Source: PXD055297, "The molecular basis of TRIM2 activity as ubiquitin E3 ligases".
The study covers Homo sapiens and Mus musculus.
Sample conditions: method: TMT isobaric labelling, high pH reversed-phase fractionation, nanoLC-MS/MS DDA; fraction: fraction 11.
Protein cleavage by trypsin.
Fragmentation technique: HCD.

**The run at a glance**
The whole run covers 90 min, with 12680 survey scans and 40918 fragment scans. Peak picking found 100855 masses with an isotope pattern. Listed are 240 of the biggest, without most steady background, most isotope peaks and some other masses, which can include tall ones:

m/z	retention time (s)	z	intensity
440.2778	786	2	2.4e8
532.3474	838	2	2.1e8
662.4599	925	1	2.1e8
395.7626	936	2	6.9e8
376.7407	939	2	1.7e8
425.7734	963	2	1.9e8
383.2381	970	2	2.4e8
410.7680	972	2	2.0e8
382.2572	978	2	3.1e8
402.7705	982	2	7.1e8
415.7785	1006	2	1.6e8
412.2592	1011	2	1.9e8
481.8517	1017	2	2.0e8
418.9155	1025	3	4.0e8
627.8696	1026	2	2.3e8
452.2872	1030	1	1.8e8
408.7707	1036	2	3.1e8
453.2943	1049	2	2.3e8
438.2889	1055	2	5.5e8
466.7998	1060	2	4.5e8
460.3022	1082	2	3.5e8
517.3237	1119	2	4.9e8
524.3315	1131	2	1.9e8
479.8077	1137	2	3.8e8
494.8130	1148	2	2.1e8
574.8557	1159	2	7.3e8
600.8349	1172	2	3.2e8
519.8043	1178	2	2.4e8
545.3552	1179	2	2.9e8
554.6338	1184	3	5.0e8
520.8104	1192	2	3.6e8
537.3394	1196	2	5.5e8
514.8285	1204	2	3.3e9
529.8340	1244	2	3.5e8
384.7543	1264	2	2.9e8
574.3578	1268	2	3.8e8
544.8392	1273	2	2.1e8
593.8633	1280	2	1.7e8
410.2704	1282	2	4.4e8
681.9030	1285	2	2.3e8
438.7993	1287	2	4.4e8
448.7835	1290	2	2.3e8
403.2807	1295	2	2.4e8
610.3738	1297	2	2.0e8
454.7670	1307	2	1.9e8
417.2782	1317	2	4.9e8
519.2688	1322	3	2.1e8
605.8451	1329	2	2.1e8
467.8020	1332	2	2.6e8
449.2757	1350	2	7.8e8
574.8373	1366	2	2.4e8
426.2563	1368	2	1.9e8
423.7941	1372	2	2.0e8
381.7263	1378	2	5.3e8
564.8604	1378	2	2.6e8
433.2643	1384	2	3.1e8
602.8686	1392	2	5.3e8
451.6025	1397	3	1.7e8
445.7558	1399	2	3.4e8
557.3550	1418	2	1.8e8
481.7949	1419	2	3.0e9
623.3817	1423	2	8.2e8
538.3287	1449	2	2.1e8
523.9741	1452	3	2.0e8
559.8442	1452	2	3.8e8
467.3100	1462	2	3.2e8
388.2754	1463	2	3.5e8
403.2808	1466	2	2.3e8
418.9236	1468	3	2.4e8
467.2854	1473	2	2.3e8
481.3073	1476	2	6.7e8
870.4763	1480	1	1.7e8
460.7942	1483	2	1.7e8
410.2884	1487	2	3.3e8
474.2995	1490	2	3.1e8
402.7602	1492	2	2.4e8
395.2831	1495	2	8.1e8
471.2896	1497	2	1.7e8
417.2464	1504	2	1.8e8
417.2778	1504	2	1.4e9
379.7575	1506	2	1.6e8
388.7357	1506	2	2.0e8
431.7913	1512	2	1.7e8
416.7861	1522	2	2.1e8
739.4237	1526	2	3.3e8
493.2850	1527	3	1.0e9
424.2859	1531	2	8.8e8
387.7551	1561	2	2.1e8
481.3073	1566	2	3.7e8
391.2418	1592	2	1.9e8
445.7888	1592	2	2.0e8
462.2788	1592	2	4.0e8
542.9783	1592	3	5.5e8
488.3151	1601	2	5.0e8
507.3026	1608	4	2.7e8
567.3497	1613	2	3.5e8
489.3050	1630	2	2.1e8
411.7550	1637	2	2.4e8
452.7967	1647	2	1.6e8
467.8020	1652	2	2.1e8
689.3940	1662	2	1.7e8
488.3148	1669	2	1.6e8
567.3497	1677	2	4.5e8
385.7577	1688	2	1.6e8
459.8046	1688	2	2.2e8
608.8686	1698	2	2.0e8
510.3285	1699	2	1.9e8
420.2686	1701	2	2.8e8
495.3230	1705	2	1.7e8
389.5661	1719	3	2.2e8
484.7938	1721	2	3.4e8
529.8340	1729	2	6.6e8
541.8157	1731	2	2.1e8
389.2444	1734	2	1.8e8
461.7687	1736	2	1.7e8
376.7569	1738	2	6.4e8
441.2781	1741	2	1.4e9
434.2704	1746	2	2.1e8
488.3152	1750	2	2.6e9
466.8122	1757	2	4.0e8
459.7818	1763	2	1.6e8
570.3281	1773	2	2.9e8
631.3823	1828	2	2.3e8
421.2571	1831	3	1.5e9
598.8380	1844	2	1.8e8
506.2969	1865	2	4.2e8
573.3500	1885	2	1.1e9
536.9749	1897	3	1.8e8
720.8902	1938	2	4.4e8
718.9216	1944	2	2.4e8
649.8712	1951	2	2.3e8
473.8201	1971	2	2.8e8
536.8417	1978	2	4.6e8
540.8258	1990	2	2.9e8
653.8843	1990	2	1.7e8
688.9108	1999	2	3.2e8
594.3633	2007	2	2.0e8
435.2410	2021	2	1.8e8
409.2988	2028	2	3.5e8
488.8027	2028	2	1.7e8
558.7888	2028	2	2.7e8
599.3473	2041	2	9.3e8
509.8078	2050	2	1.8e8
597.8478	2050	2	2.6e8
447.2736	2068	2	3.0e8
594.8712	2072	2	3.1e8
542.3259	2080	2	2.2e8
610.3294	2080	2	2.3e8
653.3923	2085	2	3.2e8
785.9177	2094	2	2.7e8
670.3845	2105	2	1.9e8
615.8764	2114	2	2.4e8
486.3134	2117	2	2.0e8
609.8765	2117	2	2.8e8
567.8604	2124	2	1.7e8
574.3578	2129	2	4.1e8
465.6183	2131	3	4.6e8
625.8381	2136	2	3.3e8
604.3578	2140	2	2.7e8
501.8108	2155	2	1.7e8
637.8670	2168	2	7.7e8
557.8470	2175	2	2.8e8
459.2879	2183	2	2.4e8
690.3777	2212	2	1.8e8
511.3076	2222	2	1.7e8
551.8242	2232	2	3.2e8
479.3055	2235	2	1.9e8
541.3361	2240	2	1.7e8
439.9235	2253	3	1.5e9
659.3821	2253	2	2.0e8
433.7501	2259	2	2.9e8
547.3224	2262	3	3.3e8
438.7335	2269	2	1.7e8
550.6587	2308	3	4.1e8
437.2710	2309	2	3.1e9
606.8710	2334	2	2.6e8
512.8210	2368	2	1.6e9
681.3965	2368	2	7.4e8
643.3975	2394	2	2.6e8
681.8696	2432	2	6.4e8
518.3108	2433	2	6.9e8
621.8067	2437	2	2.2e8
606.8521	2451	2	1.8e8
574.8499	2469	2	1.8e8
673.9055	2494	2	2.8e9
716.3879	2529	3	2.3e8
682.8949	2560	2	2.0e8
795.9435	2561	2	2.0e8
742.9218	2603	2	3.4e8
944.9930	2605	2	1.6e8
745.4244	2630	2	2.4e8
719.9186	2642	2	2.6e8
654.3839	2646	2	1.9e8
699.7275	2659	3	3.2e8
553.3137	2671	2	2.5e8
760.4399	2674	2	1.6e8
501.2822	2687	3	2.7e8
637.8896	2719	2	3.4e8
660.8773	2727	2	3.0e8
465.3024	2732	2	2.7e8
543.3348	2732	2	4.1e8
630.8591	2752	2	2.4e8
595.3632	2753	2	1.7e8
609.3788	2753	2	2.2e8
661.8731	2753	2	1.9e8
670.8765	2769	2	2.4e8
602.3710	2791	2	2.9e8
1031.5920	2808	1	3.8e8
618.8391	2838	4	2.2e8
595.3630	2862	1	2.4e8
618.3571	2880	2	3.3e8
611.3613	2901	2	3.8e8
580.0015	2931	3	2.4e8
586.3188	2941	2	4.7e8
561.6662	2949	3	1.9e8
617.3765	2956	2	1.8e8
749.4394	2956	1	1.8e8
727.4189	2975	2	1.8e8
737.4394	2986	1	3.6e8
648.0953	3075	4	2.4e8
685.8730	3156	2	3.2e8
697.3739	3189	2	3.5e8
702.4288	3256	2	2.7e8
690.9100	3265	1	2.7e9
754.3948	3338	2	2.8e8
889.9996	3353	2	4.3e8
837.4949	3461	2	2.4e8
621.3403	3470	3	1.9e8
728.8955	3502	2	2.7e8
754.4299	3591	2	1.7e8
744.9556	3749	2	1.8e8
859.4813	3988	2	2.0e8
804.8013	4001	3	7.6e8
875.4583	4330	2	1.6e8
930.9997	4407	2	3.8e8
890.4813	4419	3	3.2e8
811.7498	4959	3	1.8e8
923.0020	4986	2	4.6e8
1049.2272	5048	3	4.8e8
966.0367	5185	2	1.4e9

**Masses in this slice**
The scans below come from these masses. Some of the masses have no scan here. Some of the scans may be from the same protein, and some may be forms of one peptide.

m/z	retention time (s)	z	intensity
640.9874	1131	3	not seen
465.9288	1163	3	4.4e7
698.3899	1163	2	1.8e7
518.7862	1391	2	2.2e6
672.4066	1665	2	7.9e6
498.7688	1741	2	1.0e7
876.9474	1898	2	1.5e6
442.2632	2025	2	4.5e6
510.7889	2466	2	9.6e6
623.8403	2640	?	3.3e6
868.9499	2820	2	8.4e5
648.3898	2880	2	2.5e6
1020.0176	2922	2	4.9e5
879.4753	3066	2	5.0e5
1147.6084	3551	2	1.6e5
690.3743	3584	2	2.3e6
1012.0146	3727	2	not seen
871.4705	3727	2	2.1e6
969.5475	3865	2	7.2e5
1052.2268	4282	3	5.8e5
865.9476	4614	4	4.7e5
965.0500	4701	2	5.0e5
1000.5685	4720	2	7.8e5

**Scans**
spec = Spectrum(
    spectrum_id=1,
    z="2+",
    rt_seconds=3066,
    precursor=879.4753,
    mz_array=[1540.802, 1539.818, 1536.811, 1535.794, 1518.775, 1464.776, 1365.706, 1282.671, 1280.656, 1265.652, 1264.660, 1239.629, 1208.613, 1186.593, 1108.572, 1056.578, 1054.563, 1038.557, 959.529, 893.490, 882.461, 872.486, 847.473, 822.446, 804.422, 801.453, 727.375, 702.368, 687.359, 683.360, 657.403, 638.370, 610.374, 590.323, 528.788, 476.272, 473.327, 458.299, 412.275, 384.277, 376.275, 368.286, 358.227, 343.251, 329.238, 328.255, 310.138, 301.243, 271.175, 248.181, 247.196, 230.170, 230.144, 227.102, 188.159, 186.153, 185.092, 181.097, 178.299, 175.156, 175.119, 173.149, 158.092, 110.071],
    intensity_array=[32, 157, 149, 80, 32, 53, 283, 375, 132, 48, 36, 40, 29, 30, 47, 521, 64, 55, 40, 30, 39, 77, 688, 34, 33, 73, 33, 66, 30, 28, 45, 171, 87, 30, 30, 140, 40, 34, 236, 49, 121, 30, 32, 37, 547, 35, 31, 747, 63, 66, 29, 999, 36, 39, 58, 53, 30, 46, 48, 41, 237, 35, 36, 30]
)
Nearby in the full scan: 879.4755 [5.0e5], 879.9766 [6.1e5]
Call: (+229.16)-VM(+15.99)PEPSAGSAQGLLR
Confidence: confident
Peak assignments: 158.092: y1-NH3+, 175.119: y1+, 185.092: internal PS, 227.102: internal PE, 230.170: whole tag, 271.175: y2-NH3+, 301.243: a1+, 329.238: b1+, 412.275: b2-CH4SO+, 476.272: b2+, 528.788: y11++, 638.370: b4-CH4SO+, 657.403: y6+, 702.368: b4+, 801.453: y8+, 847.473: precursor-CH4SO++, 872.486: y9+, 893.490: b7-CH4SO+, 959.529: y10+, 1038.557: y11-H2O+, 1056.578: y11+, 1264.660: y13-H2O+, 1265.652: y13-NH3+, 1282.671: y13+, 1365.706: y14-CH4SO+

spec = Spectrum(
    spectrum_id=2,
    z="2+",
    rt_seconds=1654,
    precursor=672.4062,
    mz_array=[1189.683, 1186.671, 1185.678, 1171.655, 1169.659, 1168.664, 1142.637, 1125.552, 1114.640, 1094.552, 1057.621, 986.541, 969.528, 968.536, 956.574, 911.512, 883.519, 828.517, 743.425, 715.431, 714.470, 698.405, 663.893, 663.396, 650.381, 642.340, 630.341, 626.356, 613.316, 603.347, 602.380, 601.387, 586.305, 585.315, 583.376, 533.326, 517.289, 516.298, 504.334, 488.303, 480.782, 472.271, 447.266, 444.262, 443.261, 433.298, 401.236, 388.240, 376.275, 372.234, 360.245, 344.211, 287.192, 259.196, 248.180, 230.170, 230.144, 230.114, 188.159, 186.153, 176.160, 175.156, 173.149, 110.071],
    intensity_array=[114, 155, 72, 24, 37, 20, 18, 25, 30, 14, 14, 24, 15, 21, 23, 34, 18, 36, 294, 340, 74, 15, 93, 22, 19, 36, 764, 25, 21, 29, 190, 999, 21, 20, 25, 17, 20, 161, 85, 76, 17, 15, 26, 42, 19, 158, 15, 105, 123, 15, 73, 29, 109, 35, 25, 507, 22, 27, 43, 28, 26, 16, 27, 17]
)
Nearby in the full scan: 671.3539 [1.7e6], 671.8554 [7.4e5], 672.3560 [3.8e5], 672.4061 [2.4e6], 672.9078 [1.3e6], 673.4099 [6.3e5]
Call: (+229.16)-GTQNIPAGK(+229.16)
Confidence: confident
Peak assignments: 230.114: internal TQ, 230.170: whole tag, 259.196: a1+, 287.192: b1+, 360.245: a2+, 376.275: y1+, 388.240: b2+, 433.298: y2+, 488.303: a3+, 504.334: y3+, 516.298: b3+, 583.376: y4-H2O+, 601.387: y4+, 613.316: b4-NH3+, 630.341: b4+, 663.396: precursor-H2O++, 663.893: precursor-NH3++, 714.470: y5+, 715.431: a5+, 743.425: b5+, 828.517: y6+, 883.519: a7+, 911.512: b7+, 956.574: y7+, 968.536: b8+, 1057.621: y8+

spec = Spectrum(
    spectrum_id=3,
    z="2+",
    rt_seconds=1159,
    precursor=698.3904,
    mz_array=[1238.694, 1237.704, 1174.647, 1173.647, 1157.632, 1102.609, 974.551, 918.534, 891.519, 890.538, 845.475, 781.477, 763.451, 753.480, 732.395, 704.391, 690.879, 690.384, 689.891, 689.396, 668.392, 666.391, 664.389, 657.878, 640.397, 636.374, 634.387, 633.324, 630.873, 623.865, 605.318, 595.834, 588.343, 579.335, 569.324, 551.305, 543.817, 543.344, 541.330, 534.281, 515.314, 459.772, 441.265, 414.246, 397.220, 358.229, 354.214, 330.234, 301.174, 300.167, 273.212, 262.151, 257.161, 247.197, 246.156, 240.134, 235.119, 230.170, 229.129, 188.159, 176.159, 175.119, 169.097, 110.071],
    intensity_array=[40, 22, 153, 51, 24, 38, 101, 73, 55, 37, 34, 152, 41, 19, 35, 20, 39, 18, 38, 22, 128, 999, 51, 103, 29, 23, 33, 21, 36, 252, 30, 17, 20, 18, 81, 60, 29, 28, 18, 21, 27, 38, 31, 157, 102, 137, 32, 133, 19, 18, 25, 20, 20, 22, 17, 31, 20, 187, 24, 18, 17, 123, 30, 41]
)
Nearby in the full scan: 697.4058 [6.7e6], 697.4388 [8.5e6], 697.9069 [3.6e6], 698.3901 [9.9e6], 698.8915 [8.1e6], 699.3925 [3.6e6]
Call: (+229.16)-QM(+15.99)QVLHPAAR
Confidence: confident
Peak assignments: 110.071: imm. H, 175.119: y1+, 229.129: y2-NH3+, 230.170: whole tag, 240.134: internal PAA, 246.156: y2+, 300.167: y3-NH3+, 330.234: a1+, 358.229: b1+, 397.220: y4-NH3+, 414.246: y4+, 441.265: b2-CH4SO+, 534.281: y5-NH3+, 551.305: y5+, 569.324: b3-CH4SO+, 633.324: b3+, 664.389: y6+, 666.391: precursor-CH4SO++, 668.392: b4-CH4SO+, 732.395: b4+, 763.451: y7+, 781.477: b5-CH4SO+, 845.475: b5+, 891.519: y8+, 918.534: b6-CH4SO+, 974.551: y9-CH4SO+

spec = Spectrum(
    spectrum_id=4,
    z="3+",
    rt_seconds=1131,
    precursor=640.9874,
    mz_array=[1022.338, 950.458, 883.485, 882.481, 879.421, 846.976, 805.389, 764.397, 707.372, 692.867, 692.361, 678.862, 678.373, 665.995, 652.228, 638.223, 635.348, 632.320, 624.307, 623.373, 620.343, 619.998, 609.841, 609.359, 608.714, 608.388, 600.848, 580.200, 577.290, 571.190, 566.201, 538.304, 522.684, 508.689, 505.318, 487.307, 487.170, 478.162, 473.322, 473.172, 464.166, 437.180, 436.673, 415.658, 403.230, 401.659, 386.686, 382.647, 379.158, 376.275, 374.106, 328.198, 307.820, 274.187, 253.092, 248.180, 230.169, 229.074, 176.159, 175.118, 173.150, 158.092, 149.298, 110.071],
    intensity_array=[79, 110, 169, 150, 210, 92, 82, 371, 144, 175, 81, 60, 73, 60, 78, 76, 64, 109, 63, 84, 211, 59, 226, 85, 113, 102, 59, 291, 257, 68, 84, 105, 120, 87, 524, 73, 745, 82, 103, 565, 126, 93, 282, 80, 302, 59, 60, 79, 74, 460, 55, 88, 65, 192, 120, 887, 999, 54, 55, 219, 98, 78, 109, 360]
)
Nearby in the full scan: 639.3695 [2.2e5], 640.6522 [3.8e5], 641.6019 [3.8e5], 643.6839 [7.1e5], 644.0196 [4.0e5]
Call: none found

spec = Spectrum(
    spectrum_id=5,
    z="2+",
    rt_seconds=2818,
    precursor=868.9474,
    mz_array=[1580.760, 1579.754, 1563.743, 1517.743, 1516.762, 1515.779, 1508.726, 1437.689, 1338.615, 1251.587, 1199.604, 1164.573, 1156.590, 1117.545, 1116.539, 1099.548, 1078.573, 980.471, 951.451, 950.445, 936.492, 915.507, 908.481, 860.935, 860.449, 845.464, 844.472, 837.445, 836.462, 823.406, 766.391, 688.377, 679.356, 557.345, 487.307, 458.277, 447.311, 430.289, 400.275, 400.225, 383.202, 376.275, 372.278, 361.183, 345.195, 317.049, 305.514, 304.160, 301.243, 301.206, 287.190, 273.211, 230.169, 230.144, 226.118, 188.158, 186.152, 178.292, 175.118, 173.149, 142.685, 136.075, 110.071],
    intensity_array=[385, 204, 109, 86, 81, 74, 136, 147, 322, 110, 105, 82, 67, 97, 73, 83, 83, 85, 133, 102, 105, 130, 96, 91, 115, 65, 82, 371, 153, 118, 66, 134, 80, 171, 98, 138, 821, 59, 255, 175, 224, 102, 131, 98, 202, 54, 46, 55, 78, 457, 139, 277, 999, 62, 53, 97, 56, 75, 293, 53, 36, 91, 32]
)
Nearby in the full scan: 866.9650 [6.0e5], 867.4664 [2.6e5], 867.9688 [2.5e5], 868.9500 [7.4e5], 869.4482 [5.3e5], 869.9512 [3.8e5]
Call: (+229.16)-AVSSNVGAYMQPGAR
Confidence: confident
Peak assignments: 136.075: imm. Y, 175.118: y1+, 226.118: internal PGA, 230.169: whole tag, 273.211: a1+, 301.206: b1+, 372.278: a2+, 383.202: y4-NH3+, 400.225: y4+, 400.275: b2+, 487.307: b3+, 688.377: b5+, 844.472: b7+, 860.449: precursor-NH3++, 915.507: b8+, 950.445: y9+, 1078.573: b9+

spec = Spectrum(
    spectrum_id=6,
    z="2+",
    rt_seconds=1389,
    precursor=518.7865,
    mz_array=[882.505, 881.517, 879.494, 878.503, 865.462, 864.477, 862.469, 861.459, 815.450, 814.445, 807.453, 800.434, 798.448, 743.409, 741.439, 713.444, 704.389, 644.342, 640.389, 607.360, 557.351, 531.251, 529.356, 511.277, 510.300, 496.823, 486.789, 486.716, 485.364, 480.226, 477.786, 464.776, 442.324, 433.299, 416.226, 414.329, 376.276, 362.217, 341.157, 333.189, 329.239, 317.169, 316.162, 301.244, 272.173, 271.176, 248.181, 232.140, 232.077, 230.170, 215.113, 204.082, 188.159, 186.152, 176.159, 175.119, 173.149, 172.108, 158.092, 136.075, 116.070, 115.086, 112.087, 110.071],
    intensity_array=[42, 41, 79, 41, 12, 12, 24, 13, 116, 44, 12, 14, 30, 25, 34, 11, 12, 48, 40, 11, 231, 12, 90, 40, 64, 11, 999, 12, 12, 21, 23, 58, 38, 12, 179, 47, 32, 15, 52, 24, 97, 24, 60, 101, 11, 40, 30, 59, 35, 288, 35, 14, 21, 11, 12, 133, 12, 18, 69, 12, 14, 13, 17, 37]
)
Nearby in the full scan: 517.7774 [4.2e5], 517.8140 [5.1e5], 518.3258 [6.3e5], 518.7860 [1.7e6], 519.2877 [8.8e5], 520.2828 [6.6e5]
Call: (+229.16)-VIDM(+15.99)TGR
Confidence: confident
Peak assignments: 112.087: imm. R-NH3, 158.092: y1-NH3+, 175.119: y1+, 215.113: y2-NH3+, 230.170: whole tag, 232.140: y2+, 301.244: a1+, 316.162: y3-NH3+, 329.239: b1+, 333.189: y3+, 414.329: a2+, 416.226: y4-CH4SO+, 442.324: b2+, 480.226: y4+, 486.789: precursor-CH4SO++, 529.356: a3+, 531.251: y5-CH4SO+, 557.351: b3+, 640.389: b4-CH4SO+, 644.342: y6-CH4SO+, 704.389: b4+, 741.439: b5-CH4SO+, 862.469: b6+

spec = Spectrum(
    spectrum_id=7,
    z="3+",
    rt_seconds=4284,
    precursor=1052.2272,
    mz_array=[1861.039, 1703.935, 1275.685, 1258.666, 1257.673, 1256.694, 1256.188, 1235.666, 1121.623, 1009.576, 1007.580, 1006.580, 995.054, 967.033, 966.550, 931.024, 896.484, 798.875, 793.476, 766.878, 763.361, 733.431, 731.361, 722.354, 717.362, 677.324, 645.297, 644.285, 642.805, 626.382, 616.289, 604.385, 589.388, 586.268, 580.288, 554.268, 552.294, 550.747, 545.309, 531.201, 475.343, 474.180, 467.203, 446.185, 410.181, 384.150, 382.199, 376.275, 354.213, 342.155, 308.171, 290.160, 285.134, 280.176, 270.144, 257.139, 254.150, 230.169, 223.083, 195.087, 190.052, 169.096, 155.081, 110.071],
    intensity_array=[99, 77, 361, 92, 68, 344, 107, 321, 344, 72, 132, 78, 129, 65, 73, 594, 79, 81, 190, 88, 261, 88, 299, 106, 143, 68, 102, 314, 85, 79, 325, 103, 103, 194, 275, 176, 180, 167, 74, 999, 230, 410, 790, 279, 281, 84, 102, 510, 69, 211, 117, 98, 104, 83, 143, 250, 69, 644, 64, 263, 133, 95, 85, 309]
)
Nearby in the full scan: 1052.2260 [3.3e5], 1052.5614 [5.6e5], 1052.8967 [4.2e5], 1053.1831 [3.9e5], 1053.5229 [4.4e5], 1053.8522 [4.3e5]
Call: (+42.01)-M(+15.99)FHGIPATPGVGAPGNK(+229.16)PELYEEVK(+229.16)
Confidence: confident
Peak assignments: 110.071: imm. H, 155.081: internal PG, 169.096: internal PA, 190.052: b1+, 195.087: internal HG, 230.169: whole tag, 254.150: internal PGV, 257.139: internal FH-CO, 270.144: internal PAT, 285.134: internal FH, 308.171: internal HGI, 342.155: internal FHG, 376.275: y1+, 410.181: b3-CH4SO+, 446.185: a3+, 467.203: b4-CH4SO+, 474.180: b3+, 475.343: y2+, 531.201: b4+, 580.288: b5-CH4SO+, 604.385: y3+, 616.289: a5+, 626.382: internal PGNK(+229.16), 644.285: b5+, 733.431: y4+, 896.484: y5+, 931.024: y12++, 966.550: y13++, 995.054: y14++, 1009.576: y6+, 1121.623: y17++, 1235.666: y8+, 1256.188: y20++, 1861.039: y12+

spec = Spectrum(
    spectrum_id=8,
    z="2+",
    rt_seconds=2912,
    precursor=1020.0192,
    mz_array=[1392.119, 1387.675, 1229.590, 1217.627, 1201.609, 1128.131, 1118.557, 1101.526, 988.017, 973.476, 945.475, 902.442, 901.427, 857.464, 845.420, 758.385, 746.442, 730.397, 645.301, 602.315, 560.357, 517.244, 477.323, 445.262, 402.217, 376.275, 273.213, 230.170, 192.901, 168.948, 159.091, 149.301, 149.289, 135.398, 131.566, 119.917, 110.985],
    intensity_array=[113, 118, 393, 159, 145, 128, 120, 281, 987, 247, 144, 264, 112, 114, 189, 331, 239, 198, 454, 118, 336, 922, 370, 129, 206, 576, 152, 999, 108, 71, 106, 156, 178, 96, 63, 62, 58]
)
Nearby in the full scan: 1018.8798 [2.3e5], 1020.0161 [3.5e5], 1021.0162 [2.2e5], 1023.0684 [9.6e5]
Call: (+229.16)-GDDQLSGAQQWM(+15.99)TK(+229.16)
Confidence: confident
Peak assignments: 159.091: imm. W, 230.170: whole tag, 376.275: y1+, 402.217: b2+, 477.323: y2+, 517.244: b3+, 560.357: y3-CH4SO+, 645.301: b4+, 746.442: y4-CH4SO+, 758.385: b5+, 845.420: b6+, 902.442: b7+, 945.475: a8+, 973.476: b8+, 988.017: precursor-CH4SO++, 1101.526: b9+, 1229.590: b10+

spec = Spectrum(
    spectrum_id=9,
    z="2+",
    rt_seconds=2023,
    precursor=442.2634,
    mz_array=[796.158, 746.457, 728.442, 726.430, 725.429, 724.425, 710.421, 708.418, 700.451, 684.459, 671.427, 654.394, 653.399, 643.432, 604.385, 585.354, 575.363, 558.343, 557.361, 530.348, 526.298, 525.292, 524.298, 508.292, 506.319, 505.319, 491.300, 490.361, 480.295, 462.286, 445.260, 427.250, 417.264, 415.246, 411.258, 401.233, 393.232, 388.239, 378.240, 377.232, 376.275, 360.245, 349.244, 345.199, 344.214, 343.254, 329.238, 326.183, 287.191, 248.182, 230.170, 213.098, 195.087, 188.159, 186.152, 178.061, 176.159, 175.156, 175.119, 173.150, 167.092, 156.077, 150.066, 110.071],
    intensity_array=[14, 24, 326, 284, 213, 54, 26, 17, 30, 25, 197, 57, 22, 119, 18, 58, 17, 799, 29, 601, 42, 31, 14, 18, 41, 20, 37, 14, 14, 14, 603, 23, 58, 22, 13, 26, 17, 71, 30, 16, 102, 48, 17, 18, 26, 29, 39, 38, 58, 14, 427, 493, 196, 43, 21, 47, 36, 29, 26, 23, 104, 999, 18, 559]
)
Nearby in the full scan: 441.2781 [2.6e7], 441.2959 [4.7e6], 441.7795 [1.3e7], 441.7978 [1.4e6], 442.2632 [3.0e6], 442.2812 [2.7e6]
Call: (+229.16)-GTGLLGH
Confidence: probable
Peak assignments: 110.071: imm. H, 156.077: y1+, 195.087: y2-H2O+, 213.098: y2+, 230.170: whole tag, 287.191: b1+, 326.183: y3+, 360.245: a2+, 388.239: b2+, 417.264: a3+, 427.250: b3-H2O+, 445.260: b3+, 530.348: a4+, 558.343: b4+, 643.432: a5+, 671.427: b5+, 700.451: a6+, 728.442: b6+

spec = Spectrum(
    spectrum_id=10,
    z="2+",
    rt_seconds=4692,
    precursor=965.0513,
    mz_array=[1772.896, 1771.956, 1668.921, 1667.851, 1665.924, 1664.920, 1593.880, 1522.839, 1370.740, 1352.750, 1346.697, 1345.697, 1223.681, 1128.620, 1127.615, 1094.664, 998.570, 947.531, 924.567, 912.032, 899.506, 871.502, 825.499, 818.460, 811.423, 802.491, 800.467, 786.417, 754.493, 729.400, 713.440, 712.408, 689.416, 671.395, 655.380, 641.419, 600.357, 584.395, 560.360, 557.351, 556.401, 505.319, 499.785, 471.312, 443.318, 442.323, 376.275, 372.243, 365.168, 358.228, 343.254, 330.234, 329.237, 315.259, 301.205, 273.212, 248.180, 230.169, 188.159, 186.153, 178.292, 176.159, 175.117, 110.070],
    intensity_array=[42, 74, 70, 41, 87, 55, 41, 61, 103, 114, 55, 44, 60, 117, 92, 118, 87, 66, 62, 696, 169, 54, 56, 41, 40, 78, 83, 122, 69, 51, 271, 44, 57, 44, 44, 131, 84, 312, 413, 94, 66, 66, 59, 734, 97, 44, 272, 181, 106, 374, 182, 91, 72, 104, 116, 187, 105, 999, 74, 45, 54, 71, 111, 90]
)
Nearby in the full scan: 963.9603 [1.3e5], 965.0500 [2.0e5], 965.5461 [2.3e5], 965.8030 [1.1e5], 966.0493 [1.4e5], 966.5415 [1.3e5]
Call: (+229.16)-LQLGIEEDLEPSK(+229.16)
Confidence: confident
Peak assignments: 230.169: whole tag, 315.259: a1+, 343.254: b1+, 376.275: y1+, 443.318: a2+, 471.312: b2+, 556.401: a3+, 560.360: y3+, 584.395: b3+, 641.419: b4+, 671.395: y4-H2O+, 754.493: b5+, 802.491: y5+, 899.506: y6-H2O+, 1127.615: b8+, 1128.620: b8+ M+1, 1223.681: b9-NH3+, 1345.697: y10+, 1346.697: y10+ M+1

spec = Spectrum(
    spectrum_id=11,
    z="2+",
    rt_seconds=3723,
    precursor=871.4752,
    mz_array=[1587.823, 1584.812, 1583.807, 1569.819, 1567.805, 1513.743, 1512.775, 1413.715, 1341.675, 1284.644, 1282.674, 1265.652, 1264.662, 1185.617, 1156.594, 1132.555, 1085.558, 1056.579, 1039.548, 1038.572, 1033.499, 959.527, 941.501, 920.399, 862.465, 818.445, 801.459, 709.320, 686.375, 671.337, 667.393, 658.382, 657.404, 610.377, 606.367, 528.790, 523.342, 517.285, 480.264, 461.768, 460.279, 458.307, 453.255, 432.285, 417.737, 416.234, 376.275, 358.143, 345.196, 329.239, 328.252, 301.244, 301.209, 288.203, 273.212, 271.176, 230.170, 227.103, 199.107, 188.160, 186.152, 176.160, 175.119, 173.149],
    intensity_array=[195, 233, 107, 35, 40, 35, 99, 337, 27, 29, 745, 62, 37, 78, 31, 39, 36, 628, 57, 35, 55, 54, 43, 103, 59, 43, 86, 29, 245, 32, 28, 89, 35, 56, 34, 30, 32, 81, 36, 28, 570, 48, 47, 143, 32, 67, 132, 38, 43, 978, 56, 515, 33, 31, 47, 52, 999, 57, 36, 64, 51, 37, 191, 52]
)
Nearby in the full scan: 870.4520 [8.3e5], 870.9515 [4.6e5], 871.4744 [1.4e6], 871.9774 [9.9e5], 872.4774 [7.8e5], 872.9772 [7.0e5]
Compared with scan 1, the neutral mass is about 16.00 Da lighter. Recurring here: that scan's b1+, y1+, y6+, y8+, y10+, y11+, y11++ and y13+. Moved by the same mass: scan 1's b2+ to 460.279, b4+ to 686.375.
Call: (+229.16)-VMPEPSAGSAQGLLR
Confidence: confident
Peak assignments: 175.119: y1+, 199.107: internal PE-CO, 227.103: internal PE, 230.170: whole tag, 271.176: y2-NH3+, 288.203: y2+, 301.244: a1+, 329.239: b1+, 358.143: internal MPE, 432.285: a2+, 458.307: y4+, 460.279: b2+, 480.264: y10++, 528.790: y11++, 657.404: y6+, 658.382: a4+, 686.375: b4+, 801.459: y8+, 862.465: precursor-H2O++, 941.501: b7+, 959.527: y10+, 1038.572: y11-H2O+, 1039.548: y11-NH3+, 1056.579: y11+, 1085.558: b9+, 1156.594: b10+, 1185.617: y12+, 1264.662: y13-H2O+, 1265.652: y13-NH3+, 1282.674: y13+, 1284.644: b11+, 1341.675: b12+, 1413.715: y14+

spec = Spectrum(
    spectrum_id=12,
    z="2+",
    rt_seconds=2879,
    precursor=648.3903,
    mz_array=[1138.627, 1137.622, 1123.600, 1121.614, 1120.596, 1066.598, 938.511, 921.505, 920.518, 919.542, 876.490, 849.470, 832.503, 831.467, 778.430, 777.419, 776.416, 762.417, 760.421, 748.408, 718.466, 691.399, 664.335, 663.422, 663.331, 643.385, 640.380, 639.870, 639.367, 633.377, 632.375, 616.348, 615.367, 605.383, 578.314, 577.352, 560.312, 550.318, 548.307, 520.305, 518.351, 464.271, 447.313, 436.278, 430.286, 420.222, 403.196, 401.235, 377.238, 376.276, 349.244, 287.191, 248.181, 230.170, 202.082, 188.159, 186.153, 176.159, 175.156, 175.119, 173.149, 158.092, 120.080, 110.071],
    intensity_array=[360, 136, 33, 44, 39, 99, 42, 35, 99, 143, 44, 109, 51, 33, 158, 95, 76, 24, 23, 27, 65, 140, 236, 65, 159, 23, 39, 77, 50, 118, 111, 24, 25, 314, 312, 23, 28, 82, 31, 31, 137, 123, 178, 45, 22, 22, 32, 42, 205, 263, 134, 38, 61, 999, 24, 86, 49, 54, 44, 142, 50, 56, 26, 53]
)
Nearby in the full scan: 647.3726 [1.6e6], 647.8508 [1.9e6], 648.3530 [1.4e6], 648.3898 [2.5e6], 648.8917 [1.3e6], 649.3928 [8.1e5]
Call: (+229.16)-FSNISAAK(+229.16)
Confidence: confident
Peak assignments: 120.080: imm. F, 202.082: internal SN, 230.170: whole tag, 349.244: a1+, 376.276: y1+, 377.238: b1+, 430.286: y2-NH3+, 436.278: a2+, 447.313: y2+, 464.271: b2+, 518.351: y3+, 550.318: a3+, 578.314: b3+, 605.383: y4+, 691.399: b4+, 718.466: y5+, 760.421: b5-H2O+, 778.430: b5+, 832.503: y6+, 849.470: b6+, 919.542: y7+

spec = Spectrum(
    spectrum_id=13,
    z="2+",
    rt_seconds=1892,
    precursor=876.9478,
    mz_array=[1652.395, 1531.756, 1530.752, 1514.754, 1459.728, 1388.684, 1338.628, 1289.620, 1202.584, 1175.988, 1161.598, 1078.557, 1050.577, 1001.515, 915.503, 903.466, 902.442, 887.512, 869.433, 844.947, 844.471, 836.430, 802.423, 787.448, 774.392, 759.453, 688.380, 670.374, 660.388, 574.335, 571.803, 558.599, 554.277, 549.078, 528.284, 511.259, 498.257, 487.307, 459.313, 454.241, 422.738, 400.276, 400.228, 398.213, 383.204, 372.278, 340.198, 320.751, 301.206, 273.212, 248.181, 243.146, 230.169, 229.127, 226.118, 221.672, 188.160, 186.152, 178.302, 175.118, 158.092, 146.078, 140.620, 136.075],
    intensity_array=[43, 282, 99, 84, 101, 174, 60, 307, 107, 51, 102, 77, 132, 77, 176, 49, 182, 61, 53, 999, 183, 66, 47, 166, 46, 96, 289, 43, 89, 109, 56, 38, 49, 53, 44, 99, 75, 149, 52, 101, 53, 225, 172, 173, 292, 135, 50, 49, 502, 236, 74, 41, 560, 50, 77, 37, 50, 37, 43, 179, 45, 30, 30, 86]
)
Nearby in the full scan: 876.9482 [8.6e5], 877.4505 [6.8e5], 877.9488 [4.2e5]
Compared with scan 5, this peptide measures about 16.00 Da heavier. Recurring here: that scan's b2+, b3+, b5+, b7+, b8+, b9+, y1+ and y4+.
Call: (+229.16)-AVSSNVGAYM(+15.99)QPGAR
Confidence: confident
Peak assignments: 136.075: imm. Y, 158.092: y1-NH3+, 175.118: y1+, 226.118: internal PGA, 229.127: y2-NH3+, 230.169: whole tag, 273.212: a1+, 301.206: b1+, 372.278: a2+, 383.204: y4-NH3+, 400.228: y4+, 400.276: b2+, 459.313: a3+, 487.307: b3+, 511.259: y5-NH3+, 528.284: y5+, 574.335: b4+, 660.388: a5+, 670.374: b5-H2O+, 688.380: b5+, 759.453: a6+, 787.448: b6+, 844.471: b7+, 844.947: precursor-CH4SO++, 887.512: a8+, 902.442: y9-CH4SO+, 915.503: b8+, 1001.515: y10-CH4SO+, 1050.577: a9+, 1078.557: b9+, 1161.598: b10-CH4SO+, 1202.584: y12-CH4SO+, 1289.620: y13-CH4SO+, 1388.684: y14-CH4SO+

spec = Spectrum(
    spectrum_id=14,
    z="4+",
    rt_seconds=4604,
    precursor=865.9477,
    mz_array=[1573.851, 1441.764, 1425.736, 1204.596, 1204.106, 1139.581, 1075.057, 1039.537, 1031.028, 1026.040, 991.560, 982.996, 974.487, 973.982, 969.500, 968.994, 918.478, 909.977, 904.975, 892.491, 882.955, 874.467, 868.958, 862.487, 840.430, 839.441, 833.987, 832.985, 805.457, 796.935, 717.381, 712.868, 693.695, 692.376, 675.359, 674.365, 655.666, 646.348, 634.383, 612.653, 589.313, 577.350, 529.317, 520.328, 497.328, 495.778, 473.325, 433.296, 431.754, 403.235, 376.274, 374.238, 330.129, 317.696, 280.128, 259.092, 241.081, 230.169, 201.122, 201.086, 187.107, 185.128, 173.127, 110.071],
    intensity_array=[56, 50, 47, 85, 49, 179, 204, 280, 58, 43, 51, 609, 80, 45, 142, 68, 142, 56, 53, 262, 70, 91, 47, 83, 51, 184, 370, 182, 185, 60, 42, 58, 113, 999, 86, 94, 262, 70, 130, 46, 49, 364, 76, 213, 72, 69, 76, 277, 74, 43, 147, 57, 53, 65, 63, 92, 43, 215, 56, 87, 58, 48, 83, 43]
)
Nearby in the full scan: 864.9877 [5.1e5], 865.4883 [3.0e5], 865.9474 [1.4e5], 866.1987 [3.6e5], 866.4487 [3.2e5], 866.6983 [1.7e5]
Call: (+229.16)-PVAHIDQFTADM(+15.99)LGSAELAEEVSLNGSGK(+229.16)
Confidence: probable
Peak assignments: 110.071: imm. H, 230.169: whole tag, 317.696: b4++, 330.129: internal AEE, 374.238: b5++, 376.274: y1+, 431.754: b6++, 433.296: y2+, 495.778: b7++, 497.328: b3+, 520.328: y3+, 577.350: y4+, 634.383: b4+, 646.348: b10-H2O++, 674.365: y5-NH3+, 712.868: b11++, 862.487: b6+

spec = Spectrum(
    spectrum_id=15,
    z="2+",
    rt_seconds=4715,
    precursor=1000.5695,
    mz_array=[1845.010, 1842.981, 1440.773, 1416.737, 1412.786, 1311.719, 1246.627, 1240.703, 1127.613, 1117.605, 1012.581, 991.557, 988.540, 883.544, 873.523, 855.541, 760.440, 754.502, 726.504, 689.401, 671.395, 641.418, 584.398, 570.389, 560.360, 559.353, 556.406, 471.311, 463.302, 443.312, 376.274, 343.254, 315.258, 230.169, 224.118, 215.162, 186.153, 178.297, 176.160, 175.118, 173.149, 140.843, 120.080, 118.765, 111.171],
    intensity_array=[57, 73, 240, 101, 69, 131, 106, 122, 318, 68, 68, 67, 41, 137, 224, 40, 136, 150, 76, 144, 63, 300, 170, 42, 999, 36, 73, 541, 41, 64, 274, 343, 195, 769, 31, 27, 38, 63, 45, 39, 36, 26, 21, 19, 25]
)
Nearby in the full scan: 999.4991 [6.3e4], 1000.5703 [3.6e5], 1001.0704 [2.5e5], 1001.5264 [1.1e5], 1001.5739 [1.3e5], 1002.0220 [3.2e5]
Call: (+229.16)-LQLGIEEDLAEPSK(+229.16)
Confidence: confident
Peak assignments: 230.169: whole tag, 315.258: a1+, 343.254: b1+, 376.274: y1+, 443.312: a2+, 463.302: y2+, 471.311: b2+, 556.406: a3+, 560.360: y3+, 584.398: b3+, 641.418: b4+, 671.395: y4-H2O+, 689.401: y4+, 726.504: a5+, 754.502: b5+, 760.440: y5+, 873.523: y6+, 883.544: b6+, 988.540: y7+, 991.557: precursor-H2O++, 1012.581: b7+, 1127.613: b8+, 1240.703: b9+, 1246.627: y9+, 1311.719: b10+, 1412.786: a11+, 1416.737: y11+, 1440.773: b11+

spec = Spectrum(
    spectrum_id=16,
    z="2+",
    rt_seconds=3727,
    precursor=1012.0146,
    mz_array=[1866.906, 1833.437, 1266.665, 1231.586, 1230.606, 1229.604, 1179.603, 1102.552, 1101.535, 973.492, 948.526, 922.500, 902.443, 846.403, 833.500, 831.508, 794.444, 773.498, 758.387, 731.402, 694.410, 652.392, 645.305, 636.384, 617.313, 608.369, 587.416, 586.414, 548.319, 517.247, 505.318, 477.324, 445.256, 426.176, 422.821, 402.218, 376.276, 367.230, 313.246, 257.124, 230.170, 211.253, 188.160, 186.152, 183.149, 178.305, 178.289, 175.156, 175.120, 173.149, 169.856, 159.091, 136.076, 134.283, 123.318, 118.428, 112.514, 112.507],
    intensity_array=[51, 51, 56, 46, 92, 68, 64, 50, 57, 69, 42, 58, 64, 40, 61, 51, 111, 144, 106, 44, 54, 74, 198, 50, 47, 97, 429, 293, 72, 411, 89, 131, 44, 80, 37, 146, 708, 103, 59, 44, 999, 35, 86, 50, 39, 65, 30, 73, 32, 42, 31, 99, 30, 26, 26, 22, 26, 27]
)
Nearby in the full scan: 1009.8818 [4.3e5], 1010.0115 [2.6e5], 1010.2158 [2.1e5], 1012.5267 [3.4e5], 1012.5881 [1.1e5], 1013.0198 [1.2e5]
Compared with scan 8, the neutral mass is about 16.01 Da lighter. Recurring here: that scan's b4+, b5+, b7+, b8+, b9+, b10+, y1+ and y2+.
Call: (+229.16)-GDDQLSGAQQWMTK(+229.16)
Confidence: probable
Peak assignments: 159.091: imm. W, 230.170: whole tag, 257.124: internal GAQ, 376.276: y1+, 402.218: b2+, 477.324: y2+, 517.247: b3+, 608.369: y3+, 617.313: a4+, 645.305: b4+, 758.387: b5+, 794.444: y4+, 902.443: b7+, 922.500: y5+, 973.492: b8+, 1101.535: b9+, 1229.604: b10+, 1230.606: b10+ M+1

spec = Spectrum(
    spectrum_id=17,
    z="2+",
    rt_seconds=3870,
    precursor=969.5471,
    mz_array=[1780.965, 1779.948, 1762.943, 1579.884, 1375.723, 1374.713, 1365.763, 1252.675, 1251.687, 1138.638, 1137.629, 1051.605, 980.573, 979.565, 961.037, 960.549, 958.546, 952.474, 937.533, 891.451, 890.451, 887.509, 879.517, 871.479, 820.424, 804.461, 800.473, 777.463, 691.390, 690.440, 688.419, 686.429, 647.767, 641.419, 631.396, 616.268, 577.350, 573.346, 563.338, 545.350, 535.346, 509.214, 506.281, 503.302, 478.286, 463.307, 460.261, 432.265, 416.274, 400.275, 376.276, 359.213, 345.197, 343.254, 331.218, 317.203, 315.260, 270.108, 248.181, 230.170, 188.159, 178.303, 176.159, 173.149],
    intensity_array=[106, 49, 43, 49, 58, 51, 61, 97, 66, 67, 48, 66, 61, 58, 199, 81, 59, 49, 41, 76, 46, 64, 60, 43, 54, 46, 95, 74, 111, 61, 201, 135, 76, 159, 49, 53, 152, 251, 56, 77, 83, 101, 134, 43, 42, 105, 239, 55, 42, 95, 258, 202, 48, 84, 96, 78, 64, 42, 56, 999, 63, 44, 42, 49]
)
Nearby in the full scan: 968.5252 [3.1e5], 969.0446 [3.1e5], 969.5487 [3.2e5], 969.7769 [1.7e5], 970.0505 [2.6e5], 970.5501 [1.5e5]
Call: (+229.16)-ETLLNSATTSLNSK(+229.16) with an M+1 precursor
Confidence: probable
Peak assignments: 230.170: whole tag, 331.218: a1+, 359.213: b1+, 376.276: y1+, 432.265: a2+, 460.261: b2+, 463.307: y2+, 545.350: a3+, 573.346: b3+, 577.350: y3+, 686.429: b4+, 690.440: y4+, 777.463: y5+, 800.473: b5+, 887.509: b6+, 958.546: b7+, 960.549: precursor-NH3++, 979.565: y7+, 980.573: y7+ M+1, 1137.629: y9+, 1138.638: y9+ M+1, 1251.687: y10+

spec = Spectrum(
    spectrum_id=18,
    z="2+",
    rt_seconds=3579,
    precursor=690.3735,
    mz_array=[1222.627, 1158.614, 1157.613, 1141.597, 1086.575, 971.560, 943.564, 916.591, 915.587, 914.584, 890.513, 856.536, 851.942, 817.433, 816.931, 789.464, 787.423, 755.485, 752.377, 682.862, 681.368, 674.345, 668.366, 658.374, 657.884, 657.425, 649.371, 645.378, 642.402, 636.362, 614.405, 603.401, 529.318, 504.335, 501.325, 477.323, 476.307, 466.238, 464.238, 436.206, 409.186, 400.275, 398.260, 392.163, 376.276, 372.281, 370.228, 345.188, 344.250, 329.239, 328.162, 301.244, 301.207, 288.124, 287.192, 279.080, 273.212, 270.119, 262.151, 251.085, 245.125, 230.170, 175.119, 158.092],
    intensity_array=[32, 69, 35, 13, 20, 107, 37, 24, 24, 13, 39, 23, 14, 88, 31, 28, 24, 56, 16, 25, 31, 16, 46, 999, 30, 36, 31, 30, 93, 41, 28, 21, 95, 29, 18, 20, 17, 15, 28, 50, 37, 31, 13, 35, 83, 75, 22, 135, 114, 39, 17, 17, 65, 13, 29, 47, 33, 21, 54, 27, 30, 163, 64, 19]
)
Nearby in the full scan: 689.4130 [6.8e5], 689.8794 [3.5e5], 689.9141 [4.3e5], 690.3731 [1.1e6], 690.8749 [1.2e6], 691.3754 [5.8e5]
Call: (+229.16)-GLEILTDM(+15.99)SR
Confidence: possible
Alternative assignments: (+229.16)-GIEILTDM(+15.99)SR - possible
Leucine and isoleucine cannot be told apart here.
Peak assignments, taking the likeliest candidate: 158.092: y1-NH3+, 175.119: y1+, 230.170: whole tag, 245.125: y2-NH3+, 262.151: y2+, 287.192: b1+, 345.188: y3-CH4SO+, 372.281: a2+, 392.163: y3-NH3+, 400.275: b2+, 409.186: y3+, 501.325: a3+, 529.318: b3+, 614.405: a4+, 642.402: b4+, 658.374: precursor-CH4SO++, 674.345: y6-CH4SO+, 681.368: precursor-H2O++, 755.485: b5+, 856.536: b6+, 943.564: a7+, 971.560: b7+

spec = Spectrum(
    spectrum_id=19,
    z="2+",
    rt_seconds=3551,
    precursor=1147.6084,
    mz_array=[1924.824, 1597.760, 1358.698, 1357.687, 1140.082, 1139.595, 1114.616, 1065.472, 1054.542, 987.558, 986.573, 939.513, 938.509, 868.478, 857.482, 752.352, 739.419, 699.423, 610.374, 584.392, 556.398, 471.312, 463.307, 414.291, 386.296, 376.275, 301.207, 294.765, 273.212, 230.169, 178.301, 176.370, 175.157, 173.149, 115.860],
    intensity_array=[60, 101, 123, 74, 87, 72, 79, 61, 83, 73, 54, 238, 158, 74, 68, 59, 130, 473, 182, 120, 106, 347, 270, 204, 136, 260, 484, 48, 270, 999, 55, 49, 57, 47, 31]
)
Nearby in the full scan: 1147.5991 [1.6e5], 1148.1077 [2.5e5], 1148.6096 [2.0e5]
Call: (+229.16)-ALGLDTGQQQDAQEFSK(+229.16)
Confidence: confident
Peak assignments: 230.169: whole tag, 273.212: a1+, 301.207: b1+, 376.275: y1+, 386.296: a2+, 414.291: b2+, 463.307: y2+, 471.312: b3+, 556.398: a4+, 584.392: b4+, 610.374: y3+, 699.423: b5+, 739.419: y4+, 938.509: y6+

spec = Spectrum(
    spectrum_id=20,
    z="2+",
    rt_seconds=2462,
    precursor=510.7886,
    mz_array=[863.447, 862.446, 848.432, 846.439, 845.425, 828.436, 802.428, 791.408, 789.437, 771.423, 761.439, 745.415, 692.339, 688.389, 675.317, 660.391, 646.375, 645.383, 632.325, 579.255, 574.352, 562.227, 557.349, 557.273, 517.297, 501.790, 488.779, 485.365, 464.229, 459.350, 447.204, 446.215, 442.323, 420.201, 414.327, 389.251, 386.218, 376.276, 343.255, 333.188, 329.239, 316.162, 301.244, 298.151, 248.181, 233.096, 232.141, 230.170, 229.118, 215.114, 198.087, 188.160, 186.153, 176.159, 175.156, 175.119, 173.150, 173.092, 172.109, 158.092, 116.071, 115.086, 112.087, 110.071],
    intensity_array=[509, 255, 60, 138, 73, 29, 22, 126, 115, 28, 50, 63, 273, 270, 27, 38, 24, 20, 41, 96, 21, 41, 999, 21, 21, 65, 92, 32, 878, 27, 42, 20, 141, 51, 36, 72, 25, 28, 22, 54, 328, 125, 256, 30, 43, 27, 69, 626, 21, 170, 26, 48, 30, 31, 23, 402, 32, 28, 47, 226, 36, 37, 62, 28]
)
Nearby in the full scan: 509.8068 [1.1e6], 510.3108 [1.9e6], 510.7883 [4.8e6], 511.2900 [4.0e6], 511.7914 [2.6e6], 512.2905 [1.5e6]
Compared with scan 6, the neutral mass is about 16.00 Da lighter. Shared peaks include scan 6's b1+, b2+, b3+, y1+, y2+ and y3+. Shifted by that mass: that scan's b4+ to 688.389, y4+ to 464.229.
Call: (+229.16)-VIDMTGR
Confidence: confident
Peak assignments: 112.087: imm. R-NH3, 158.092: y1-NH3+, 175.119: y1+, 215.114: y2-NH3+, 229.118: internal ID, 230.170: whole tag, 232.141: y2+, 233.096: internal MT, 301.244: a1+, 316.162: y3-NH3+, 329.239: b1+, 333.188: y3+, 414.327: a2+, 442.323: b2+, 446.215: y4-H2O+, 447.204: y4-NH3+, 464.229: y4+, 557.349: b3+, 562.227: y5-NH3+, 579.255: y5+, 660.391: a4+, 675.317: y6-NH3+, 688.389: b4+, 692.339: y6+, 761.439: a5+, 771.423: b5-H2O+, 789.437: b5+

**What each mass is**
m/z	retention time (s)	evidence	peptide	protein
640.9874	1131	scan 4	unknown	-
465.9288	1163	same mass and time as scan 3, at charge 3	(+229.16)-QM(+15.99)QVLHPAAR	Cct4
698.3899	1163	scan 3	(+229.16)-QM(+15.99)QVLHPAAR	Cct4
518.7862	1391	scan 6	(+229.16)-VIDM(+15.99)TGR	Tfip11
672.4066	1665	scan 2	(+229.16)-GTQNIPAGK(+229.16)	Gatad2a
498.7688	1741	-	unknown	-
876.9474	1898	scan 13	(+229.16)-AVSSNVGAYM(+15.99)QPGAR	Tfip11
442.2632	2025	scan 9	(+229.16)-GTGLLGH	Usp48
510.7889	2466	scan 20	(+229.16)-VIDMTGR	Tfip11
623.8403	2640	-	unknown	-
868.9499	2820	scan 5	(+229.16)-AVSSNVGAYMQPGAR	Tfip11
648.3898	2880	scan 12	(+229.16)-FSNISAAK(+229.16)	Cct4 (or a close relative)
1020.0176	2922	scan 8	(+229.16)-GDDQLSGAQQWM(+15.99)TK(+229.16)	PRCC
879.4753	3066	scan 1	(+229.16)-VM(+15.99)PEPSAGSAQGLLR	Gatad2a
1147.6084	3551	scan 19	(+229.16)-ALGLDTGQQQDAQEFSK(+229.16)	Usp48
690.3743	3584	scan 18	(+229.16)-GLEILTDM(+15.99)SR (I or L uncertain)	Cct4
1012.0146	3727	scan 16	(+229.16)-GDDQLSGAQQWMTK(+229.16)	PRCC
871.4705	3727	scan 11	(+229.16)-VMPEPSAGSAQGLLR	Gatad2a
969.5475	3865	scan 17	(+229.16)-ETLLNSATTSLNSK(+229.16) with an M+1 precursor	Cct4
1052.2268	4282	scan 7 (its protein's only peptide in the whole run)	(+42.01)-M(+15.99)FHGIPATPGVGAPGNK(+229.16)PELYEEVK(+229.16)	Vps28 (rests on one peptide)
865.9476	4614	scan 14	(+229.16)-PVAHIDQFTADM(+15.99)LGSAELAEEVSLNGSGK(+229.16)	Cct4
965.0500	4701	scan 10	(+229.16)-LQLGIEEDLEPSK(+229.16)	Usp48
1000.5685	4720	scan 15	(+229.16)-LQLGIEEDLAEPSK(+229.16)	a variant or close relative of Usp48

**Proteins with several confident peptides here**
- Scans 1, 2 and 11: 2 peptides of Transcriptional repressor p66 alpha (Gatad2a, Q8CHY6). These scans cover residues 46-60 and 192-200 of its 629 residues.
- Scans 3, 12, 14, 17 and 18: 5 peptides of T-complex protein 1 subunit delta (Cct4, P80315). These scans cover residues 35-42, 80-89, 144-153, 161-174 and 344-372 of its 539 residues. 1 of the peptides could also come from a close relative.
- Scans 5, 6, 13 and 20: 2 peptides of Tuftelin-interacting protein 11 (Tfip11, Q9ERA6). These scans cover residues 269-275 and 715-729 of its 838 residues.
- Scans 9, 10, 15 and 19: 4 peptides of Ubiquitin carboxyl-terminal hydrolase 48 (Usp48, Q3V0C5) or of its close relatives.